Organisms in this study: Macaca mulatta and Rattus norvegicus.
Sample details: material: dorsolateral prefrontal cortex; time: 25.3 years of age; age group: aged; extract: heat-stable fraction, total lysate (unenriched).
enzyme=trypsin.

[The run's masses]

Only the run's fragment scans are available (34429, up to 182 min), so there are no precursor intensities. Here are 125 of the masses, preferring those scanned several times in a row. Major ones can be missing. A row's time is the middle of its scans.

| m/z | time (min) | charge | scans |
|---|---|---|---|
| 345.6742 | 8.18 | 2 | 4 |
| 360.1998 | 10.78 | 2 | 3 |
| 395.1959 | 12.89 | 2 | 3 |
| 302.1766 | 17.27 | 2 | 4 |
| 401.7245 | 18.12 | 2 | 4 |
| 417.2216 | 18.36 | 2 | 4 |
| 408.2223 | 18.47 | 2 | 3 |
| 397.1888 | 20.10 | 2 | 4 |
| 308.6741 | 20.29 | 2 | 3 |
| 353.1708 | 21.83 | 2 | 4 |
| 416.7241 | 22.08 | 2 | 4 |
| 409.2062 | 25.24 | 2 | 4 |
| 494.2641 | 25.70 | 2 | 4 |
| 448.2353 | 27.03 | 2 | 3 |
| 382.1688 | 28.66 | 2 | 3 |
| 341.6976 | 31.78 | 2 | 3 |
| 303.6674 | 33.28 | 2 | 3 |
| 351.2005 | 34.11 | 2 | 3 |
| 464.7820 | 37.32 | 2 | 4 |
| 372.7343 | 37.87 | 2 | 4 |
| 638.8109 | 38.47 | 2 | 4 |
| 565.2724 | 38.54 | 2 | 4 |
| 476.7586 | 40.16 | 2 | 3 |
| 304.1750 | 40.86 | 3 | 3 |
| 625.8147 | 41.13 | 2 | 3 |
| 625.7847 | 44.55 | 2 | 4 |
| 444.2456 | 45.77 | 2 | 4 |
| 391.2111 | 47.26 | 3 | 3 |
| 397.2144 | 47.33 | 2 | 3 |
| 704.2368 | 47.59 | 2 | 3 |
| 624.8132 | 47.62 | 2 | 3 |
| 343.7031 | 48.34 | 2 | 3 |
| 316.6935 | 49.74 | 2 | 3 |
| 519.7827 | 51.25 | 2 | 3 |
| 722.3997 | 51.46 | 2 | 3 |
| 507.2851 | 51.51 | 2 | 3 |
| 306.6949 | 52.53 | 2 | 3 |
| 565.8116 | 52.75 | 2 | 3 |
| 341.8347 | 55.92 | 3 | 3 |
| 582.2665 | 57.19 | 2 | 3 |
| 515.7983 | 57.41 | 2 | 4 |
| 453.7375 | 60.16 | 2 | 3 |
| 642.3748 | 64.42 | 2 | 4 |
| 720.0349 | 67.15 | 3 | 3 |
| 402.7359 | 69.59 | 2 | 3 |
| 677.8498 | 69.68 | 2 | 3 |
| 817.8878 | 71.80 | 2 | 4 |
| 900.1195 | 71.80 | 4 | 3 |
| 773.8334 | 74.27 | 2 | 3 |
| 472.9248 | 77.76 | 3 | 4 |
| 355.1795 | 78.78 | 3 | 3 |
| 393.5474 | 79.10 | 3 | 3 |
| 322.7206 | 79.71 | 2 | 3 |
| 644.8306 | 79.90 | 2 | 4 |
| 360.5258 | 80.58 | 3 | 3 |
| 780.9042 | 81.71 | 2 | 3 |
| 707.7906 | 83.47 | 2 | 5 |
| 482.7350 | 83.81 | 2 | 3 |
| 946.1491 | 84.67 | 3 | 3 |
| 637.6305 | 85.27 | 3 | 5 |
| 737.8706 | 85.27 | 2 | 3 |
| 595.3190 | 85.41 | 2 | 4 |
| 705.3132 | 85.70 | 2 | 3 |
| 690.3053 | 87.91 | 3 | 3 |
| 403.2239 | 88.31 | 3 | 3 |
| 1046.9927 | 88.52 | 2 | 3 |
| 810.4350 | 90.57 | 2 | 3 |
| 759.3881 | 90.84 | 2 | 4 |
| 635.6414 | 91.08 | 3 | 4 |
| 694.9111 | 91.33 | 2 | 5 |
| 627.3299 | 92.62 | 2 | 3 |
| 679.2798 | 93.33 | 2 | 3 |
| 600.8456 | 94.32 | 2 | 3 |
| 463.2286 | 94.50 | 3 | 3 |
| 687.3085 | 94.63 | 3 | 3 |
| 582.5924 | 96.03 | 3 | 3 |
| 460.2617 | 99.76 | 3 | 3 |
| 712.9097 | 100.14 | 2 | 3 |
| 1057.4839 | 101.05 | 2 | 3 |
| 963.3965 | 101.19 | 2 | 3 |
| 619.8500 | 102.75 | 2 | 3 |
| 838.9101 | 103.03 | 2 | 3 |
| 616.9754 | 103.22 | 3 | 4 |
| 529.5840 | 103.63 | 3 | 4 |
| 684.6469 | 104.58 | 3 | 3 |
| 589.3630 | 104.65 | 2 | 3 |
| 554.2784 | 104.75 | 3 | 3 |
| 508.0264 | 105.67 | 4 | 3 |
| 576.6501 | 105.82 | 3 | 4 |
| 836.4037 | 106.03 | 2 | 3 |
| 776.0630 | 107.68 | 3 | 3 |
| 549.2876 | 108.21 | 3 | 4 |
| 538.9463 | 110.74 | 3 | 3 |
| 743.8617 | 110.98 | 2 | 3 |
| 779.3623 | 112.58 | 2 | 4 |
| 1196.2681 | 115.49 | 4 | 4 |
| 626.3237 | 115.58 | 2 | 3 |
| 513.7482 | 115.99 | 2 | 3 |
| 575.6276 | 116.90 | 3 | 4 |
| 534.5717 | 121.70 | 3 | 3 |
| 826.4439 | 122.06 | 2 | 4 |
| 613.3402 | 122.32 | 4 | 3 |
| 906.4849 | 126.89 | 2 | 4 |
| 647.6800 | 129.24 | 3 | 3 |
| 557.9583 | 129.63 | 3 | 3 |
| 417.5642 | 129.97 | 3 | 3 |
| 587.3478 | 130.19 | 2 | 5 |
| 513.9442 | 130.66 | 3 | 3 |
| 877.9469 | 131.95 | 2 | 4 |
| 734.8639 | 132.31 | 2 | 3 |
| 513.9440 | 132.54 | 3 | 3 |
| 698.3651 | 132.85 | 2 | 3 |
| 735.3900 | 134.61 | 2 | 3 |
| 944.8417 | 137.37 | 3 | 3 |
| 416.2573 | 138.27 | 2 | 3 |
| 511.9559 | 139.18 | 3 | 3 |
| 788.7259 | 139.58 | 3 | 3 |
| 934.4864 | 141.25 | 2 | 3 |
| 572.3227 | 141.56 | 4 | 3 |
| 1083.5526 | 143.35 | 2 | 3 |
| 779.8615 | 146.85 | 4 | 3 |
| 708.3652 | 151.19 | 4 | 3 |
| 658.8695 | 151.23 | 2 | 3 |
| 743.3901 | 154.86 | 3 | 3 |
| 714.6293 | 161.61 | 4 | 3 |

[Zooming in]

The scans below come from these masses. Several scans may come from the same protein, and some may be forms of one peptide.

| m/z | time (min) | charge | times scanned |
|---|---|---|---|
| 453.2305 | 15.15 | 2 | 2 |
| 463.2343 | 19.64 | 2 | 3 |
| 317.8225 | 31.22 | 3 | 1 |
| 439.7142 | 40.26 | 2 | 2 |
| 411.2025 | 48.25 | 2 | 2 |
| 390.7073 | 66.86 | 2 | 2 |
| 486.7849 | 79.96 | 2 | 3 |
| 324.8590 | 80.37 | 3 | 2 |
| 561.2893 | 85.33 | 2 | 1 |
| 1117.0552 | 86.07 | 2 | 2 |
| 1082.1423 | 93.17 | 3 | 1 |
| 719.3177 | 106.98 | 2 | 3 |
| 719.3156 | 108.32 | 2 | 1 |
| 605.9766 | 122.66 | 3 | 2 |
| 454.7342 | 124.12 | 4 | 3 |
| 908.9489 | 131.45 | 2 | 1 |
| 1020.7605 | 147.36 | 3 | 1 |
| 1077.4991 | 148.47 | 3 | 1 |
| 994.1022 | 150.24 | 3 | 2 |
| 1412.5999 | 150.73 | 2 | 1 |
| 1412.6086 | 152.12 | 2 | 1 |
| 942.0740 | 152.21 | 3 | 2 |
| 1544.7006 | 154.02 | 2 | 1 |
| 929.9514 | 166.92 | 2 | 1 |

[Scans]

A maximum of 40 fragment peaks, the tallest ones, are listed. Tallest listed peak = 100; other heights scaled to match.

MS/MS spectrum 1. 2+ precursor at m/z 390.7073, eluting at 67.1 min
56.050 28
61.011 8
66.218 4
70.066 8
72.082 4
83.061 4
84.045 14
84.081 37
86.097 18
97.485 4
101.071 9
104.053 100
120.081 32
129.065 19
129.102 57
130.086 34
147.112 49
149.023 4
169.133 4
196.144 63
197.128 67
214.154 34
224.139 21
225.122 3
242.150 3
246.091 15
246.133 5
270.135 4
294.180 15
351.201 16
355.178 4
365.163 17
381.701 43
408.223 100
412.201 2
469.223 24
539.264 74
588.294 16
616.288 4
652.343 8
Marked peaks:
84.045  imm Q-NH3
84.081  imm K-NH3
86.097  imm L/I
101.071  a1
104.053  imm M
120.081  imm F
129.102  y1-H2O
130.086  y1-NH3
147.112  y1
214.154  a2
224.139  b2-H2O
225.122  b2-NH3
242.150  b2
246.091  int MGG
270.135  y5++
294.180  y2
351.201  y3
355.178  b3-H2O
381.701  prec-H2O++
408.223  y4
412.201  b4-H2O
469.223  b5-H2O
539.264  y5
616.288  b6-H2O
652.343  y6
Peptide call: QIMGGFK
Probability: 99%
Source protein: Protein kinase C and casein kinase substrate in neurons protein 1 (PACSIN1, G7MRS0)

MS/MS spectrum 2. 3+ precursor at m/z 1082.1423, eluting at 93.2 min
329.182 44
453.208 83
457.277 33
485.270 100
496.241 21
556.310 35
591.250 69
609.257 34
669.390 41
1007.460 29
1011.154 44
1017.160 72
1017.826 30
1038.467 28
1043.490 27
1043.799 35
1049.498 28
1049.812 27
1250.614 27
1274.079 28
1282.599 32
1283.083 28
Marked peaks: no ion series assigned
Peptide call: unidentified

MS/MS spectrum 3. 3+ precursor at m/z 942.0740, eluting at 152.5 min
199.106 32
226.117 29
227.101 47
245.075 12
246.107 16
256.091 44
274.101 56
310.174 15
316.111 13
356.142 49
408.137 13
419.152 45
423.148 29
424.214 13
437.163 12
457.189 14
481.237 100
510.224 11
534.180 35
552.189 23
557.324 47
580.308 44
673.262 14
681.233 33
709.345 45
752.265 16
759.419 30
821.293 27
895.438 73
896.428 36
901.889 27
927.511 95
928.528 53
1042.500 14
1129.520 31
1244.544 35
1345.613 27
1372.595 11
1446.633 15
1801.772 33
Marked peaks:
199.106  int PE-CO
227.101  int PE
245.075  int DE
246.107  a3
256.091  b3-H2O
274.101  b3
310.174  y2
316.111  int DEA
356.142  int PEE
408.137  int YDE
419.152  b4-H2O
423.148  int GSYD
424.214  y3
437.163  b4
457.189  int PEET
481.237  y4
534.180  b5-H2O
552.189  b5
580.308  y5
673.262  int PEETTD
681.233  b6
709.345  y6
752.265  b7
821.293  b8-H2O
1042.500  y8
1129.520  y9
1244.544  y10
1446.633  y12
1801.772  y15
Peptide call: [+42.0106]-SGSYDEASLAPEETTDSFWEVGNYK
Probability: 99%
Source protein: Protein kinase C and casein kinase substrate in neurons protein 1 (PACSIN1, G7MRS0)

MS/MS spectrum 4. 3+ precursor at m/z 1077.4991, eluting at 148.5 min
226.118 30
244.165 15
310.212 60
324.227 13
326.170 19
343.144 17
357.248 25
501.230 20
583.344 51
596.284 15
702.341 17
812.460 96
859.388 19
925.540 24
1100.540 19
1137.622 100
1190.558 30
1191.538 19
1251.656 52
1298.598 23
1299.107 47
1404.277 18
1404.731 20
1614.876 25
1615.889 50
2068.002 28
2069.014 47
Marked peaks:
326.170  int PDL
343.144  int PMN
812.460  y7
925.540  y8
1137.622  y10
1251.656  y11
1298.598  y21++
1299.107  y21++ isotope
2068.002  y17
2069.014  y17 isotope
Peptide call: STSGP[+15.9949]GMPMNWPQFEEWNPDLPHTTTKK as its M+1 isotope
Probability: 40%
Other contenders: STSGPGM[+15.9949]PMNWPQFEEWNPDLPHTTTKK as its M+1 isotope - 15%; another sequence or form - 45%
Source protein: Protein kinase C and casein kinase substrate in neurons protein 1 (PACSIN1, G7MRS0), if the peptide is right

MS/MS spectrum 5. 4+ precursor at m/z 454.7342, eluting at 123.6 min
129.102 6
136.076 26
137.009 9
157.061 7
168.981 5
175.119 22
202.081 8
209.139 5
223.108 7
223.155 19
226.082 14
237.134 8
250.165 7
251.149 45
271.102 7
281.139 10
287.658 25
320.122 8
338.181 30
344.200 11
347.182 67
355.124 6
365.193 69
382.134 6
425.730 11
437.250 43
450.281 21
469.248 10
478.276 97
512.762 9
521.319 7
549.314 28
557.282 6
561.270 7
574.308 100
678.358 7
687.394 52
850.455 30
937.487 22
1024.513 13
Marked peaks:
136.076  imm Y
175.119  y1
202.081  int NS
209.139  int HV-CO
223.155  a2
237.134  int HV
251.149  b2
287.658  y4++
338.181  y2
344.200  y5++
347.182  b3-H2O
365.193  b3
425.730  y6++
437.250  y3
450.281  a4
469.248  y7++
478.276  b4
512.762  y8++
521.319  a5
549.314  b5
557.282  y4-NH3
561.270  y9-NH3++
574.308  y4
678.358  b6
687.394  y5
850.455  y6
937.487  y7
1024.513  y8
Peptide call: HLNLAENSSYIHVYR
Probability: 99%
Source protein: Protein kinase C and casein kinase substrate in neurons protein 1 (PACSIN1, G7MRS0)

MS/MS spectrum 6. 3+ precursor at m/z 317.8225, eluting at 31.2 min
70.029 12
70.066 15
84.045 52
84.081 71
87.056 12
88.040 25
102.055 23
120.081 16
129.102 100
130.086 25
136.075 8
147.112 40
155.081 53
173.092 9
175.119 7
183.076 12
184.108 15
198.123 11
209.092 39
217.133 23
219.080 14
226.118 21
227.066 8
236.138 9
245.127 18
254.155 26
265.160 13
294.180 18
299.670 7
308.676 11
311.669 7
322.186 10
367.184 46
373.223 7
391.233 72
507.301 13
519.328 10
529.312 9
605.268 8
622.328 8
Marked peaks:
84.045  imm E-H2O
84.081  imm K-NH3
88.040  imm D
102.055  a1
120.081  imm F
129.102  y1-H2O
130.086  y1-NH3
147.112  y1
173.092  a2
183.076  b2-H2O
217.133  y3-NH3++
254.155  y4++
311.669  y5++
367.184  y6-H2O++
507.301  y4
622.328  y5
Peptide call: EAEDGFRK
Probability: 90%
Source protein: Protein kinase C and casein kinase substrate in neurons protein 1 (PACSIN1, G7MRS0) (or a close relative)

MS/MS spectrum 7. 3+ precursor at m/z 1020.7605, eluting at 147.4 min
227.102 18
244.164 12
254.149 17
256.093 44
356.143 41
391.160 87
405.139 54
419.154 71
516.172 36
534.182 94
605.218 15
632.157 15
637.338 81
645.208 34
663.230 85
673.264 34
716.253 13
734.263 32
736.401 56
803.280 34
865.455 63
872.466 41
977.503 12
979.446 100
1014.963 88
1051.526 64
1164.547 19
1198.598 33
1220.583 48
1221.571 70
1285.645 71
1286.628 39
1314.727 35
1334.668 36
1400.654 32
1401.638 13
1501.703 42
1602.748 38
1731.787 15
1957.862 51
Marked peaks:
227.102  int PE
256.093  b3-H3PO4
356.143  int PEE
419.154  b4-H3PO4
534.182  b5-H3PO4
632.157  b5
637.338  y5
663.230  b6-H3PO4
673.264  int PEETTD
734.263  b7-H3PO4
736.401  y6
865.455  y7
979.446  y16++
1014.963  y17++
1051.526  y8
1198.598  y9
1400.654  y11
1501.703  y12
1602.748  y13
1731.787  y14
Peptide call: [+42.0106]-SGS[+79.9663]YDEASLAPEETTDSFWEVGNYKR
Probability: 80%
Other contenders: [+42.0106]-S[+79.9663]GSYDEASLAPEETTDSFWEVGNYKR - 20%
Source protein: Protein kinase C and casein kinase substrate in neurons protein 1 (PACSIN1, G7MRS0)

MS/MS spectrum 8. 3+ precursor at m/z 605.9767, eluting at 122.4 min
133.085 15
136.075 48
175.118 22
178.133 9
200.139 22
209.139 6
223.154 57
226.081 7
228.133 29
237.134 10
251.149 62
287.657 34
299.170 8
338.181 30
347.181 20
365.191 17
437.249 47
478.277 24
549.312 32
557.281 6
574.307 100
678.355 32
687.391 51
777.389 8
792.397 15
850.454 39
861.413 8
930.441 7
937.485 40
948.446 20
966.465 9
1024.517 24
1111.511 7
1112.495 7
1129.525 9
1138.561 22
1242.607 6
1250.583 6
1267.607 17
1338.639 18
The same neutral mass as scan 5, at another charge. Recurring here: that scan's y2, y3, y4, y4++, y5, y6, y7 and y8.
Marked peaks:
136.075  imm Y
175.118  y1
200.139  int LN-CO
209.139  int HV-CO
223.154  a2
228.133  int LN
237.134  int HV
251.149  b2
287.657  y4++
299.170  int NLA
338.181  y2
347.181  b3-H2O
365.191  b3
437.249  y3
478.277  b4
549.312  b5
557.281  y4-NH3
574.307  y4
678.355  b6
687.391  y5
792.397  b7
850.454  y6
861.413  b8-H2O
937.485  y7
948.446  b9-H2O
966.465  b9
1024.517  y8
1111.511  b10-H2O
1112.495  b10-NH3
1129.525  b10
1138.561  y9
1242.607  b11
1250.583  y10-NH3
1267.607  y10
1338.639  y11
Peptide call: HLNLAENSSYIHVYR
Probability: 99%
Source protein: Protein kinase C and casein kinase substrate in neurons protein 1 (PACSIN1, G7MRS0)

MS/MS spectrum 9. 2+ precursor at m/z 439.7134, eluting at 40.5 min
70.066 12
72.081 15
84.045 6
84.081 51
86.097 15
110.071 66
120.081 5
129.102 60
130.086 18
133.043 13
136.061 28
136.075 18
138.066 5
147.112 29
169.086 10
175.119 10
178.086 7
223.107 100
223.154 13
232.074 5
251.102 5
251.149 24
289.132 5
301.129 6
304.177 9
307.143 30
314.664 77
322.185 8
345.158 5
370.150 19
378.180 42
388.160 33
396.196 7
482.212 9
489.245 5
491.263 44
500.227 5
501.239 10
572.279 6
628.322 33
Marked peaks:
84.081  imm K-NH3
86.097  imm L/I
110.071  imm H
129.102  y1-H2O
130.086  y1-NH3
133.043  imm C(cam)
136.075  imm Y
147.112  y1
223.107  a2
223.154  int HL-CO
232.074  int AC[+57.0215]
251.102  b2
251.149  int HL
289.132  y2-H2O
301.129  int YH
307.143  y2
314.664  y5++
322.185  int HLA
345.158  int LAC[+57.0215]
370.150  b3-H2O
378.180  y3
388.160  b3
396.196  y6++
491.263  y4
501.239  b4
572.279  b5
628.322  y5
Peptide call: SYHLAC[+57.0215]K
Probability: 99%
Source protein: Protein kinase C and casein kinase substrate in neurons protein 1 (PACSIN1, G7MRS0)

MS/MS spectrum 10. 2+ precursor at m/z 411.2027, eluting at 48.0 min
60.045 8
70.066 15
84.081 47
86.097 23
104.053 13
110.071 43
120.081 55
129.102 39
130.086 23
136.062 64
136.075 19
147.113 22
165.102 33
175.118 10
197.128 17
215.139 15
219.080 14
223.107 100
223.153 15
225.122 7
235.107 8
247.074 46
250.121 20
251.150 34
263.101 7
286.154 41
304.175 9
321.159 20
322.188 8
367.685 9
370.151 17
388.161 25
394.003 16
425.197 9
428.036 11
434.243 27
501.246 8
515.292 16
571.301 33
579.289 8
Compared with scan 9, the neutral mass is about 57.02 Da lighter. The peaks in common include scan 9's b3, b4 and y1. Moved by the same mass, divided by the ion's charge: that scan's y2 to 250.121, y3 to 321.159, y4 to 434.243, y5 to 571.301, y5++ to 286.154.
Marked peaks:
60.045  a1
84.081  imm K-NH3
86.097  imm L/I
110.071  imm H
129.102  y1-H2O
130.086  y1-NH3
136.075  imm Y
147.113  y1
223.107  a2
223.153  int HL-CO
250.121  y2
251.150  int HL
286.154  y5++
321.159  y3
322.188  int HLA
367.685  y6++
370.151  b3-H2O
388.161  b3
425.197  int HLAC
434.243  y4
501.246  b4
571.301  y5
Peptide call: SYHLACK
Probability: 99%
Source protein: Protein kinase C and casein kinase substrate in neurons protein 1 (PACSIN1, G7MRS0)

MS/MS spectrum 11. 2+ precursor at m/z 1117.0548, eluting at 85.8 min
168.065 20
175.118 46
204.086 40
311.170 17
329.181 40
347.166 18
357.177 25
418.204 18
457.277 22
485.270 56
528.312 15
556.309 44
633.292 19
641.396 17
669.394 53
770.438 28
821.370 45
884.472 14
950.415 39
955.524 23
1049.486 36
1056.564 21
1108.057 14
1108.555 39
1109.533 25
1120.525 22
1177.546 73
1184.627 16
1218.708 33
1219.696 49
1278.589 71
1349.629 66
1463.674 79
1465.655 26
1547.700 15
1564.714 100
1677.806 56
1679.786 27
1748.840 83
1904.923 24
Marked peaks:
175.118  y1
311.170  b3-H2O
329.181  b3
347.166  y3
357.177  int AEGV
418.204  y4
457.277  a5
485.270  b5
528.312  a6
556.309  b6
633.292  y6
641.396  a7
669.394  b7
770.438  b8
821.370  y8
884.472  b9
950.415  y9
955.524  b10
1049.486  y10
1056.564  b11
1108.057  prec-H2O++
1108.555  prec-NH3++
1120.525  y11
1177.546  y12
1184.627  b13
1278.589  y13
1349.629  y14
1463.674  y15
1547.700  y16-NH3
1564.714  y16
1677.806  y17
1748.840  y18
1904.923  y20
Peptide call: KAEGVALTNATGAVESTSQAGDR
Probability: 99%
Source protein: Protein kinase C and casein kinase substrate in neurons protein 1 (PACSIN1, G7MRS0)

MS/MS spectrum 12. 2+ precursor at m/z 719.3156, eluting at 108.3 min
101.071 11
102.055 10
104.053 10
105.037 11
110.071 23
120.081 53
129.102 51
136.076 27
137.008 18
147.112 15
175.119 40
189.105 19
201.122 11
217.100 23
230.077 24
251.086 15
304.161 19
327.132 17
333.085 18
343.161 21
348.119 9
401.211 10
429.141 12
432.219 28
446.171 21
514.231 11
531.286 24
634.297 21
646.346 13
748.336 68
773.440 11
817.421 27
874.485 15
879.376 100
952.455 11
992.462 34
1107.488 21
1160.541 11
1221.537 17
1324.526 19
Marked peaks:
101.071  imm Q
102.055  imm E
104.053  imm M
175.119  y1
189.105  a2
217.100  b2
230.077  int ND
304.161  y2
333.085  int CND
343.161  int NDL
429.141  b4-NH3
432.219  y3
446.171  b4
531.286  y4
634.297  y5
748.336  y6
879.376  y7
992.462  y8
1107.488  y9
1221.537  y10
1324.526  y11
Peptide call: LCNDLMNCVQER
Probability: 99%
Source protein: Protein kinase C and casein kinase substrate in neurons protein 1 (PACSIN1, G7MRS0)

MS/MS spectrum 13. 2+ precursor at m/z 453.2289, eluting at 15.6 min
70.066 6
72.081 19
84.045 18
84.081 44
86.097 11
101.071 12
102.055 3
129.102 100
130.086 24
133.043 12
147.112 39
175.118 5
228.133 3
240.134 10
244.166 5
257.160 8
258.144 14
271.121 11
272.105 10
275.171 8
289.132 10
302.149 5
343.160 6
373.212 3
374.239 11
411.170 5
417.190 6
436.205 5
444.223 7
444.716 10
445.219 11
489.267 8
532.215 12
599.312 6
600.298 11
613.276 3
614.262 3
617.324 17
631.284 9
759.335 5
Marked peaks:
72.081  imm V
84.045  imm Q-NH3
84.081  imm K-NH3
101.071  imm Q
129.102  y1-H2O
130.086  y1-NH3
133.043  a1
147.112  y1
228.133  int VQ
257.160  y2-H2O
258.144  y2-NH3
271.121  b2-H2O
272.105  b2-NH3
275.171  y2
289.132  b2
343.160  int QDV
373.212  y6++
374.239  y3
417.190  b3
444.223  prec-H2O++
444.716  prec-NH3++
445.219  prec-NH3++ isotope
489.267  y4
532.215  b4
599.312  y5-H2O
600.298  y5-NH3
613.276  b5-H2O
614.262  b5-NH3
617.324  y5
631.284  b5
759.335  b6
Peptide call: C[+57.0215]KQDVQK
Probability: 99%
Source protein: Protein kinase C and casein kinase substrate in neurons protein 1 (PACSIN1, G7MRS0)

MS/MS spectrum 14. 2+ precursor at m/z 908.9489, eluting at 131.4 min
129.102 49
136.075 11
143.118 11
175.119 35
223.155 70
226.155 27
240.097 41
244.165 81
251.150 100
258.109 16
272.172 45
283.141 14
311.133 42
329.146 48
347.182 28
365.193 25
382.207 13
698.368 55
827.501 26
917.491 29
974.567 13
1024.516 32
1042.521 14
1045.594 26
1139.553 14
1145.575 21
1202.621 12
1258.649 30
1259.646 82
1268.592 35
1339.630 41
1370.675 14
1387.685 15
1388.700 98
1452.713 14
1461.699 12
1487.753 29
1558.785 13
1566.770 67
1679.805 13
Relative to scan 8, the neutral mass is about 0.97 Da heavier. Shared peaks include that scan's b2, b3, y1 and y8. Moved by the same mass: that scan's y9 to 1139.553, y10 to 1268.592, y11 to 1339.630.
Marked peaks:
136.075  imm Y
175.119  y1
223.155  a2
251.150  b2
347.182  b3-H2O
365.193  b3
1024.516  y8
1139.553  y9
1268.592  y10
1339.630  y11
1452.713  y12
1461.699  b13-H2O
1566.770  y13
Peptide call: HLNLAEN[+0.9840]SSYIHVYR
Probability: 98%
Source protein: Protein kinase C and casein kinase substrate in neurons protein 1 (PACSIN1, G7MRS0)

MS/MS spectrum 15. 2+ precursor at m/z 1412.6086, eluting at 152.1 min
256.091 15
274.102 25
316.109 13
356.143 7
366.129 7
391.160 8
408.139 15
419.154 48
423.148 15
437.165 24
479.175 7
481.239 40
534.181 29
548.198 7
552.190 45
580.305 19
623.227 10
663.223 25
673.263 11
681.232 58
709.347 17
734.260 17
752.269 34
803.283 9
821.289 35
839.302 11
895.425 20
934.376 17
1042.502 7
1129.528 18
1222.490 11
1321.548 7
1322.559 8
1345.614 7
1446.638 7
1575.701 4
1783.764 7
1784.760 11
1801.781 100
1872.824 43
Same neutral mass as scan 3, at another charge and at about the same time. Shared peaks include scan 3's b7, y4, y5, y6, y8, y9, y12 and y15.
Marked peaks:
256.091  b3-H2O
274.102  b3
356.143  int PEE
366.129  int SYD
408.139  int YDE
419.154  b4-H2O
423.148  int GSYD
437.165  b4
479.175  int YDEA
481.239  y4
534.181  b5-H2O
552.190  b5
580.305  y5
663.223  b6-H2O
673.263  int PEETTD
681.232  b6
709.347  y6
734.260  b7-H2O
752.269  b7
821.289  b8-H2O
839.302  b8
895.425  y7
934.376  b9-H2O
1042.502  y8
1129.528  y9
1345.614  y11
1446.638  y12
1575.701  y13
1783.764  y15-H2O
1784.760  y15-NH3
1801.781  y15
1872.824  y16
Peptide call: [+42.0106]-SGSYDEASLAPEETTDSFWEVGNYK
Probability: 99%
Source protein: Protein kinase C and casein kinase substrate in neurons protein 1 (PACSIN1, G7MRS0)

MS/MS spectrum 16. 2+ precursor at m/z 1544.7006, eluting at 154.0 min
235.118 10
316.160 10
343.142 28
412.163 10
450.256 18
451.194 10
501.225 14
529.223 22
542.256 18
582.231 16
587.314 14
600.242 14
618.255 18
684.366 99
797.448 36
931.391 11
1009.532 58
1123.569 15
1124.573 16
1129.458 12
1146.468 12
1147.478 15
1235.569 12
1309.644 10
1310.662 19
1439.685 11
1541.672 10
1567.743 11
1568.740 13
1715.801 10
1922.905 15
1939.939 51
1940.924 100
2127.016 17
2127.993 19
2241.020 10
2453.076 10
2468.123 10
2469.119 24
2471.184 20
Marked peaks:
235.118  int PH
343.142  int PMN
450.256  y4
529.223  int PMNW
587.314  y5
600.242  b7-H2O
618.255  b7
684.366  y6
797.448  y7
1009.532  y9
1123.569  y10
1124.573  y10 isotope
1129.458  b11-NH3
1146.468  b11
1147.478  b11 isotope
1309.644  y11
1567.743  y13
1568.740  y13 isotope
1922.905  y16-NH3
1939.939  y16
2468.123  y20
2469.119  y20 isotope
Peptide call: STSGPGMPMNWPQFEEWNPDLPHTTTK as its M+3 isotope
Probability: 70%
Other contenders: STSGPGMPMNWPQFEEWN[+0.9840]PDLPHTTTK as its M+2 isotope - 15%; another sequence or form - 15%
Source protein: Protein kinase C and casein kinase substrate in neurons protein 1 (PACSIN1, G7MRS0)

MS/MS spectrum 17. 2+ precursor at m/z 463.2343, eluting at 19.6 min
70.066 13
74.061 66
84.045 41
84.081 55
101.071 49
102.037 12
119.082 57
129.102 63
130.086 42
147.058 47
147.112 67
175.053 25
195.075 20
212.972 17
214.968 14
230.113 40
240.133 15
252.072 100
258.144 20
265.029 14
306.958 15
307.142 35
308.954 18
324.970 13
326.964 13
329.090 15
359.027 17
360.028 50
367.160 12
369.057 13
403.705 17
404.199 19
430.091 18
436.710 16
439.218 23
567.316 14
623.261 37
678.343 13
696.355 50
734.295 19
Marked peaks:
74.061  a1
84.045  imm E-H2O
84.081  imm K-NH3
101.071  imm Q
129.102  y1-H2O
130.086  y1-NH3
147.112  y1
230.113  b2
258.144  y2-H2O
403.705  y6-H2O++
404.199  y6-NH3++
439.218  y3
567.316  y4
678.343  y5-H2O
696.355  y5
Peptide call: TQEKYEK
Probability: 99%
Source protein: Protein kinase C and casein kinase substrate in neurons protein 1 (PACSIN1, G7MRS0)

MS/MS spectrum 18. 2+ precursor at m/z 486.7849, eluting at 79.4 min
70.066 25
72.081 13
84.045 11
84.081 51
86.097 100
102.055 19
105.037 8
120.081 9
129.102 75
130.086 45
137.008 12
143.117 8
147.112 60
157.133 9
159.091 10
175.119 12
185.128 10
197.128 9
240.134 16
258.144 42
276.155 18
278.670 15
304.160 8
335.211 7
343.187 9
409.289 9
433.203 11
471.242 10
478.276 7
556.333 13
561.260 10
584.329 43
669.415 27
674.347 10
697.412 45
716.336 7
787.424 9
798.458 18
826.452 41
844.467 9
Marked peaks:
84.045  imm E-H2O
84.081  imm K-NH3
86.097  imm L/I
102.055  imm E
129.102  y1-H2O
130.086  y1-NH3
147.112  y1
159.091  imm W
258.144  y2-H2O
276.155  y2
343.187  b2
471.242  b3
556.333  a4
584.329  b4
669.415  a5
697.412  b5
798.458  a6
826.452  b6
Peptide call: WRQLIEK
Probability: 99%
Source protein: Protein kinase C and casein kinase substrate in neurons protein 1 (PACSIN1, G7MRS0)

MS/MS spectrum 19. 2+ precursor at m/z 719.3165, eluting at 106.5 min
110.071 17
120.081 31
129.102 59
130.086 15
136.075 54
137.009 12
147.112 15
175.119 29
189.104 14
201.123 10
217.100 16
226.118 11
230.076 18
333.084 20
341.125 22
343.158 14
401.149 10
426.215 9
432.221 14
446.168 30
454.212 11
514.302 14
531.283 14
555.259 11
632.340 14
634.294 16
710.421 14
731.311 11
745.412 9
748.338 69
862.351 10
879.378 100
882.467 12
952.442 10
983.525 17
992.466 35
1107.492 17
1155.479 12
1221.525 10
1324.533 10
Same precursor as scan 12, but 2 min earlier. Recurring here: that scan's y4, y5, y6, y7, y8, y9, y10 and y11.
Marked peaks:
175.119  y1
189.104  a2
217.100  b2
230.076  int ND
333.084  int CND
343.158  int NDL
432.221  y3
446.168  b4
531.283  y4
634.294  y5
731.311  y6-NH3
748.338  y6
862.351  y7-NH3
879.378  y7
992.466  y8
1107.492  y9
1221.525  y10
1324.533  y11
Peptide call: LCNDLMNCVQER
Probability: 99%
Source protein: Protein kinase C and casein kinase substrate in neurons protein 1 (PACSIN1, G7MRS0)

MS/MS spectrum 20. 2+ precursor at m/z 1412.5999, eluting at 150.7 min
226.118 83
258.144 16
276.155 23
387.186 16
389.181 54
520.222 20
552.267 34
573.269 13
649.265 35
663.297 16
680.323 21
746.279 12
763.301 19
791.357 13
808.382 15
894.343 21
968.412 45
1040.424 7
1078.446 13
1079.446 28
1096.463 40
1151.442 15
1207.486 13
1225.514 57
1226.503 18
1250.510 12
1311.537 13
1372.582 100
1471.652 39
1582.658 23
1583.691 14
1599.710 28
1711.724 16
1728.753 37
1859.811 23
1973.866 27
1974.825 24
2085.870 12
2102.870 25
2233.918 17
Marked peaks:
226.118  int PQ
258.144  y2-H2O
276.155  y2
387.186  y3-H2O
389.181  int PQY
520.222  int PQYM
552.267  y4
573.269  b5-H2O
649.265  int PQYME
663.297  y5-NH3
680.323  y5
791.357  y6-NH3
808.382  y6
968.412  y7
1079.446  y8-NH3
1207.486  b10-H2O
1225.514  y9
1311.537  y20++
1372.582  y10
1471.652  y11
1582.658  b13-NH3
1859.811  y14
2085.870  y16-NH3
2102.870  y16
2233.918  y17
Peptide call: TTPQYMENMEQVFEQC[+57.0215]QQFEEK
Probability: 99%
Source protein: Protein kinase C and casein kinase substrate in neurons protein 1 (PACSIN1, G7MRS0)

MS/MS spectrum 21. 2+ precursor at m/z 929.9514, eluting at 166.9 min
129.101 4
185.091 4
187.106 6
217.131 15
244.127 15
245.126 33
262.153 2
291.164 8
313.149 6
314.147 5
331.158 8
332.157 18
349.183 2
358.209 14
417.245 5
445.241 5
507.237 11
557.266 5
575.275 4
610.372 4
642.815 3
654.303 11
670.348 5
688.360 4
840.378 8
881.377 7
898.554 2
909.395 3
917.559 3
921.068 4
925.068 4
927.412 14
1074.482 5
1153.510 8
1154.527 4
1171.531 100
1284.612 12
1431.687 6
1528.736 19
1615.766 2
Marked peaks:
129.101  y1-H2O
185.091  int SP
187.106  y2-NH3
217.131  int PF-CO
244.127  b3
245.126  int PF
291.164  y3
313.149  b4-H2O
314.147  int SPF-H2O
331.158  b4
332.157  int SPF
358.209  int PFL
445.241  int SPFL
507.237  y5
557.266  b6-H2O
575.275  b6
642.815  y11++
654.303  y6
670.348  b7-H2O
688.360  b7
840.378  y7
909.395  y8-H2O
927.412  y8
1074.482  y9
1153.510  y10-H2O
1171.531  y10
1284.612  y11
1431.687  y12
1528.736  y13
1615.766  y14
Peptide call: SGVSPFLPFSWFTDSGK
Probability: 99%
Source protein: Sterile alpha motif domain containing 14 (SAMD14, F7GTU7)

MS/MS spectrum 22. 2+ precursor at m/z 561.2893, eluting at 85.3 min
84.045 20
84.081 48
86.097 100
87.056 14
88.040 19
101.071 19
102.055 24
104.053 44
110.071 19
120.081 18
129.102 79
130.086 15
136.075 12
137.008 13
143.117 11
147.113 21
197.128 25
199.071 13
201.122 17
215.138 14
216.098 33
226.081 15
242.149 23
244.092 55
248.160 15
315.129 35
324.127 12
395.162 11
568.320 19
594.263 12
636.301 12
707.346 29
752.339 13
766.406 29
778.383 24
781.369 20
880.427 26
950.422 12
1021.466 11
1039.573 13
Marked peaks:
84.045  a1
84.081  imm K-NH3
86.097  imm L/I
101.071  imm Q
102.055  imm E
104.053  imm M
120.081  imm F
129.102  y1-H2O
130.086  y1-NH3
147.113  y1
197.128  a2
248.160  y2
766.406  y7
880.427  y8-NH3
Peptide call: [-17.0265]-QIMGGFKETK
Probability: 90%
Source protein: Protein kinase C and casein kinase substrate in neurons protein 1 (PACSIN1, G7MRS0)

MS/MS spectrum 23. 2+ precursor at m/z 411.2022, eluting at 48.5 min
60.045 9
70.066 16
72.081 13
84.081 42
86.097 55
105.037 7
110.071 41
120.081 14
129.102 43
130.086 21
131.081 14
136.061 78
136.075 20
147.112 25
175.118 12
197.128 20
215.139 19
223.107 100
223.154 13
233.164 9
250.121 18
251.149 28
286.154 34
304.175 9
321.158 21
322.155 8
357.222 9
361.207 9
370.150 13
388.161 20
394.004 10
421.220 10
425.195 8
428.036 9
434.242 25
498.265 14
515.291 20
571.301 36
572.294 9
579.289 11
Same precursor as scan 10. Recurring here: that scan's b3, y1, y2, y3, y4, y5 and y5++.
Marked peaks:
60.045  a1
84.081  imm K-NH3
86.097  imm L/I
110.071  imm H
129.102  y1-H2O
130.086  y1-NH3
136.075  imm Y
147.112  y1
223.107  a2
223.154  int HL-CO
250.121  y2
251.149  int HL
286.154  y5++
321.158  y3
370.150  b3-H2O
388.161  b3
425.195  int HLAC
434.242  y4
571.301  y5
Peptide call: SYHLACK
Probability: 99%
Source protein: Protein kinase C and casein kinase substrate in neurons protein 1 (PACSIN1, G7MRS0)

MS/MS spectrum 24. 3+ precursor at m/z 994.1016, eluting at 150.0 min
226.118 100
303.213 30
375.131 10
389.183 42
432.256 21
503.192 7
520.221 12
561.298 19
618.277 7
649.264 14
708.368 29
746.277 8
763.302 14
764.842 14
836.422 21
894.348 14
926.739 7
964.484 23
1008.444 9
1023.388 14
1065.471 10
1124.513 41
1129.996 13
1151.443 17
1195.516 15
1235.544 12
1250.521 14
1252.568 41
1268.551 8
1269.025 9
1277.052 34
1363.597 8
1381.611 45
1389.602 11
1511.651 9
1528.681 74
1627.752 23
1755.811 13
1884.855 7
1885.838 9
Relative to scan 20, this peptide measures about 156.10 Da heavier. Shifted by that mass: that scan's y2 to 432.256 (y3 here), y4 to 708.368 (y5 here), y5 to 836.422 (y6 here), y6 to 964.484 (y7 here), y7 to 1124.513 (y8 here).
Marked peaks:
226.118  int PQ
303.213  y2
375.131  int MEN
389.183  int PQY
432.256  y3
503.192  int NMEQ
520.221  int PQYM
561.298  y4
618.277  y9-NH3++
649.264  int PQYME
708.368  y5
763.302  int PQYMEN
764.842  y11++
836.422  y6
926.739  y21+++
964.484  y7
1008.444  y15++
1065.471  y16++
1124.513  y8
1129.996  y17++
1195.516  y18++
1235.544  y9-NH3
1252.568  y9
1277.052  y19++
1363.597  y10-H2O
1381.611  y10
1389.602  y21++
1511.651  y11-NH3
1528.681  y11
1627.752  y12
1755.811  y13
1884.855  y14
Peptide call: TTPQYMENMEQVFEQC[+57.0215]QQFEEKR
Probability: 99%
Source protein: Protein kinase C and casein kinase substrate in neurons protein 1 (PACSIN1, G7MRS0)

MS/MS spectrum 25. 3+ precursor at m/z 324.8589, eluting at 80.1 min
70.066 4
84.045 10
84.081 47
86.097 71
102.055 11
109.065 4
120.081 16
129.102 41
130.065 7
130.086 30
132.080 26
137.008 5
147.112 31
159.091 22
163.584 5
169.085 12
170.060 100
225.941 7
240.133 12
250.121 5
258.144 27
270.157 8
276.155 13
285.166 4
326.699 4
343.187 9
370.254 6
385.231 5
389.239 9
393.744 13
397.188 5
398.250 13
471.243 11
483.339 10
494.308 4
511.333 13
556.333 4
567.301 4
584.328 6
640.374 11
The same neutral mass as scan 18, in a different charge state. Shared peaks include scan 18's b2, b3, b4, y1 and y2.
Marked peaks:
84.045  imm E-H2O
84.081  imm K-NH3
86.097  imm L/I
102.055  imm E
129.102  y1-H2O
130.086  y1-NH3
147.112  y1
159.091  imm W
163.584  b2-NH3++
258.144  y2-H2O
276.155  y2
343.187  b2
385.231  y6-NH3++
389.239  y3
393.744  y6++
398.250  int RQL
471.243  b3
511.333  int RQLI
556.333  a4
567.301  b4-NH3
584.328  b4
Peptide call: WRQLIEK
Probability: 99%
Source protein: Protein kinase C and casein kinase substrate in neurons protein 1 (PACSIN1, G7MRS0)

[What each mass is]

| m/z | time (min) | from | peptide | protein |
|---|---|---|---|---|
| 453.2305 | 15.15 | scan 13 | C[+57.0215]KQDVQK | PACSIN1 |
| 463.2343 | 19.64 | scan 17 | TQEKYEK | PACSIN1 |
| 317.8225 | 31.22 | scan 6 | EAEDGFRK | PACSIN1 (or a close relative) |
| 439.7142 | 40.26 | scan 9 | SYHLAC[+57.0215]K | PACSIN1 |
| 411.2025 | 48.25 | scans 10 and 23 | SYHLACK | PACSIN1 |
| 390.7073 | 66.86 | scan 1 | QIMGGFK | PACSIN1 |
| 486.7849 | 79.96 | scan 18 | WRQLIEK | PACSIN1 |
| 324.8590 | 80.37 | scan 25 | WRQLIEK | PACSIN1 |
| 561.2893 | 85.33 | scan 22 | [-17.0265]-QIMGGFKETK | PACSIN1 |
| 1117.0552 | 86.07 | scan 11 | KAEGVALTNATGAVESTSQAGDR | PACSIN1 |
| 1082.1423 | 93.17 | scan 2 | not assigned | - |
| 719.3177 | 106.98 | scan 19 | LCNDLMNCVQER | PACSIN1 |
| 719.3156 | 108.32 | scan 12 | LCNDLMNCVQER | PACSIN1 |
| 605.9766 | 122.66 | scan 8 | HLNLAENSSYIHVYR | PACSIN1 |
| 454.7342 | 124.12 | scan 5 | HLNLAENSSYIHVYR | PACSIN1 |
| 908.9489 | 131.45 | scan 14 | HLNLAEN[+0.9840]SSYIHVYR | PACSIN1 |
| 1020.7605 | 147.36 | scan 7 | [+42.0106]-SGS[+79.9663]YDEASLAPEETTDSFWEVGNYKR (site uncertain) | PACSIN1 |
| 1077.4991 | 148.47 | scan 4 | STSGP[+15.9949]GMPMNWPQFEEWNPDLPHTTTKK as its M+1 isotope (only a guess) | PACSIN1, if the peptide is right |
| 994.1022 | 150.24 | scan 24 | TTPQYMENMEQVFEQC[+57.0215]QQFEEKR | PACSIN1 |
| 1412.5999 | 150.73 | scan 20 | TTPQYMENMEQVFEQC[+57.0215]QQFEEK | PACSIN1 |
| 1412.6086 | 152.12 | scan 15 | [+42.0106]-SGSYDEASLAPEETTDSFWEVGNYK | PACSIN1 |
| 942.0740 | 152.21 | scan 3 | [+42.0106]-SGSYDEASLAPEETTDSFWEVGNYK | PACSIN1 |
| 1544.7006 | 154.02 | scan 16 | STSGPGMPMNWPQFEEWNPDLPHTTTK as its M+3 isotope (uncertain) | PACSIN1 |
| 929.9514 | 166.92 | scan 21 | SGVSPFLPFSWFTDSGK | SAMD14 |

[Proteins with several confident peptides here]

- Scans 1, 3, 5, 6, 7, 8, 9, 10, 11, 12, 13, 14, 15, 16, 17, 18, 19, 20, 22, 23, 24 and 25: 15 peptides of Protein kinase C and casein kinase substrate in neurons protein 1 (PACSIN1, G7MRS0). These scans cover residues 2-27, 38-49, 67-73, 124-141, 159-165, 198-211, 219-241, 255-269, 289-315 and 322-344 of its 444 residues. 1 of the peptides could also come from a close relative. Scan 4 may belong here too.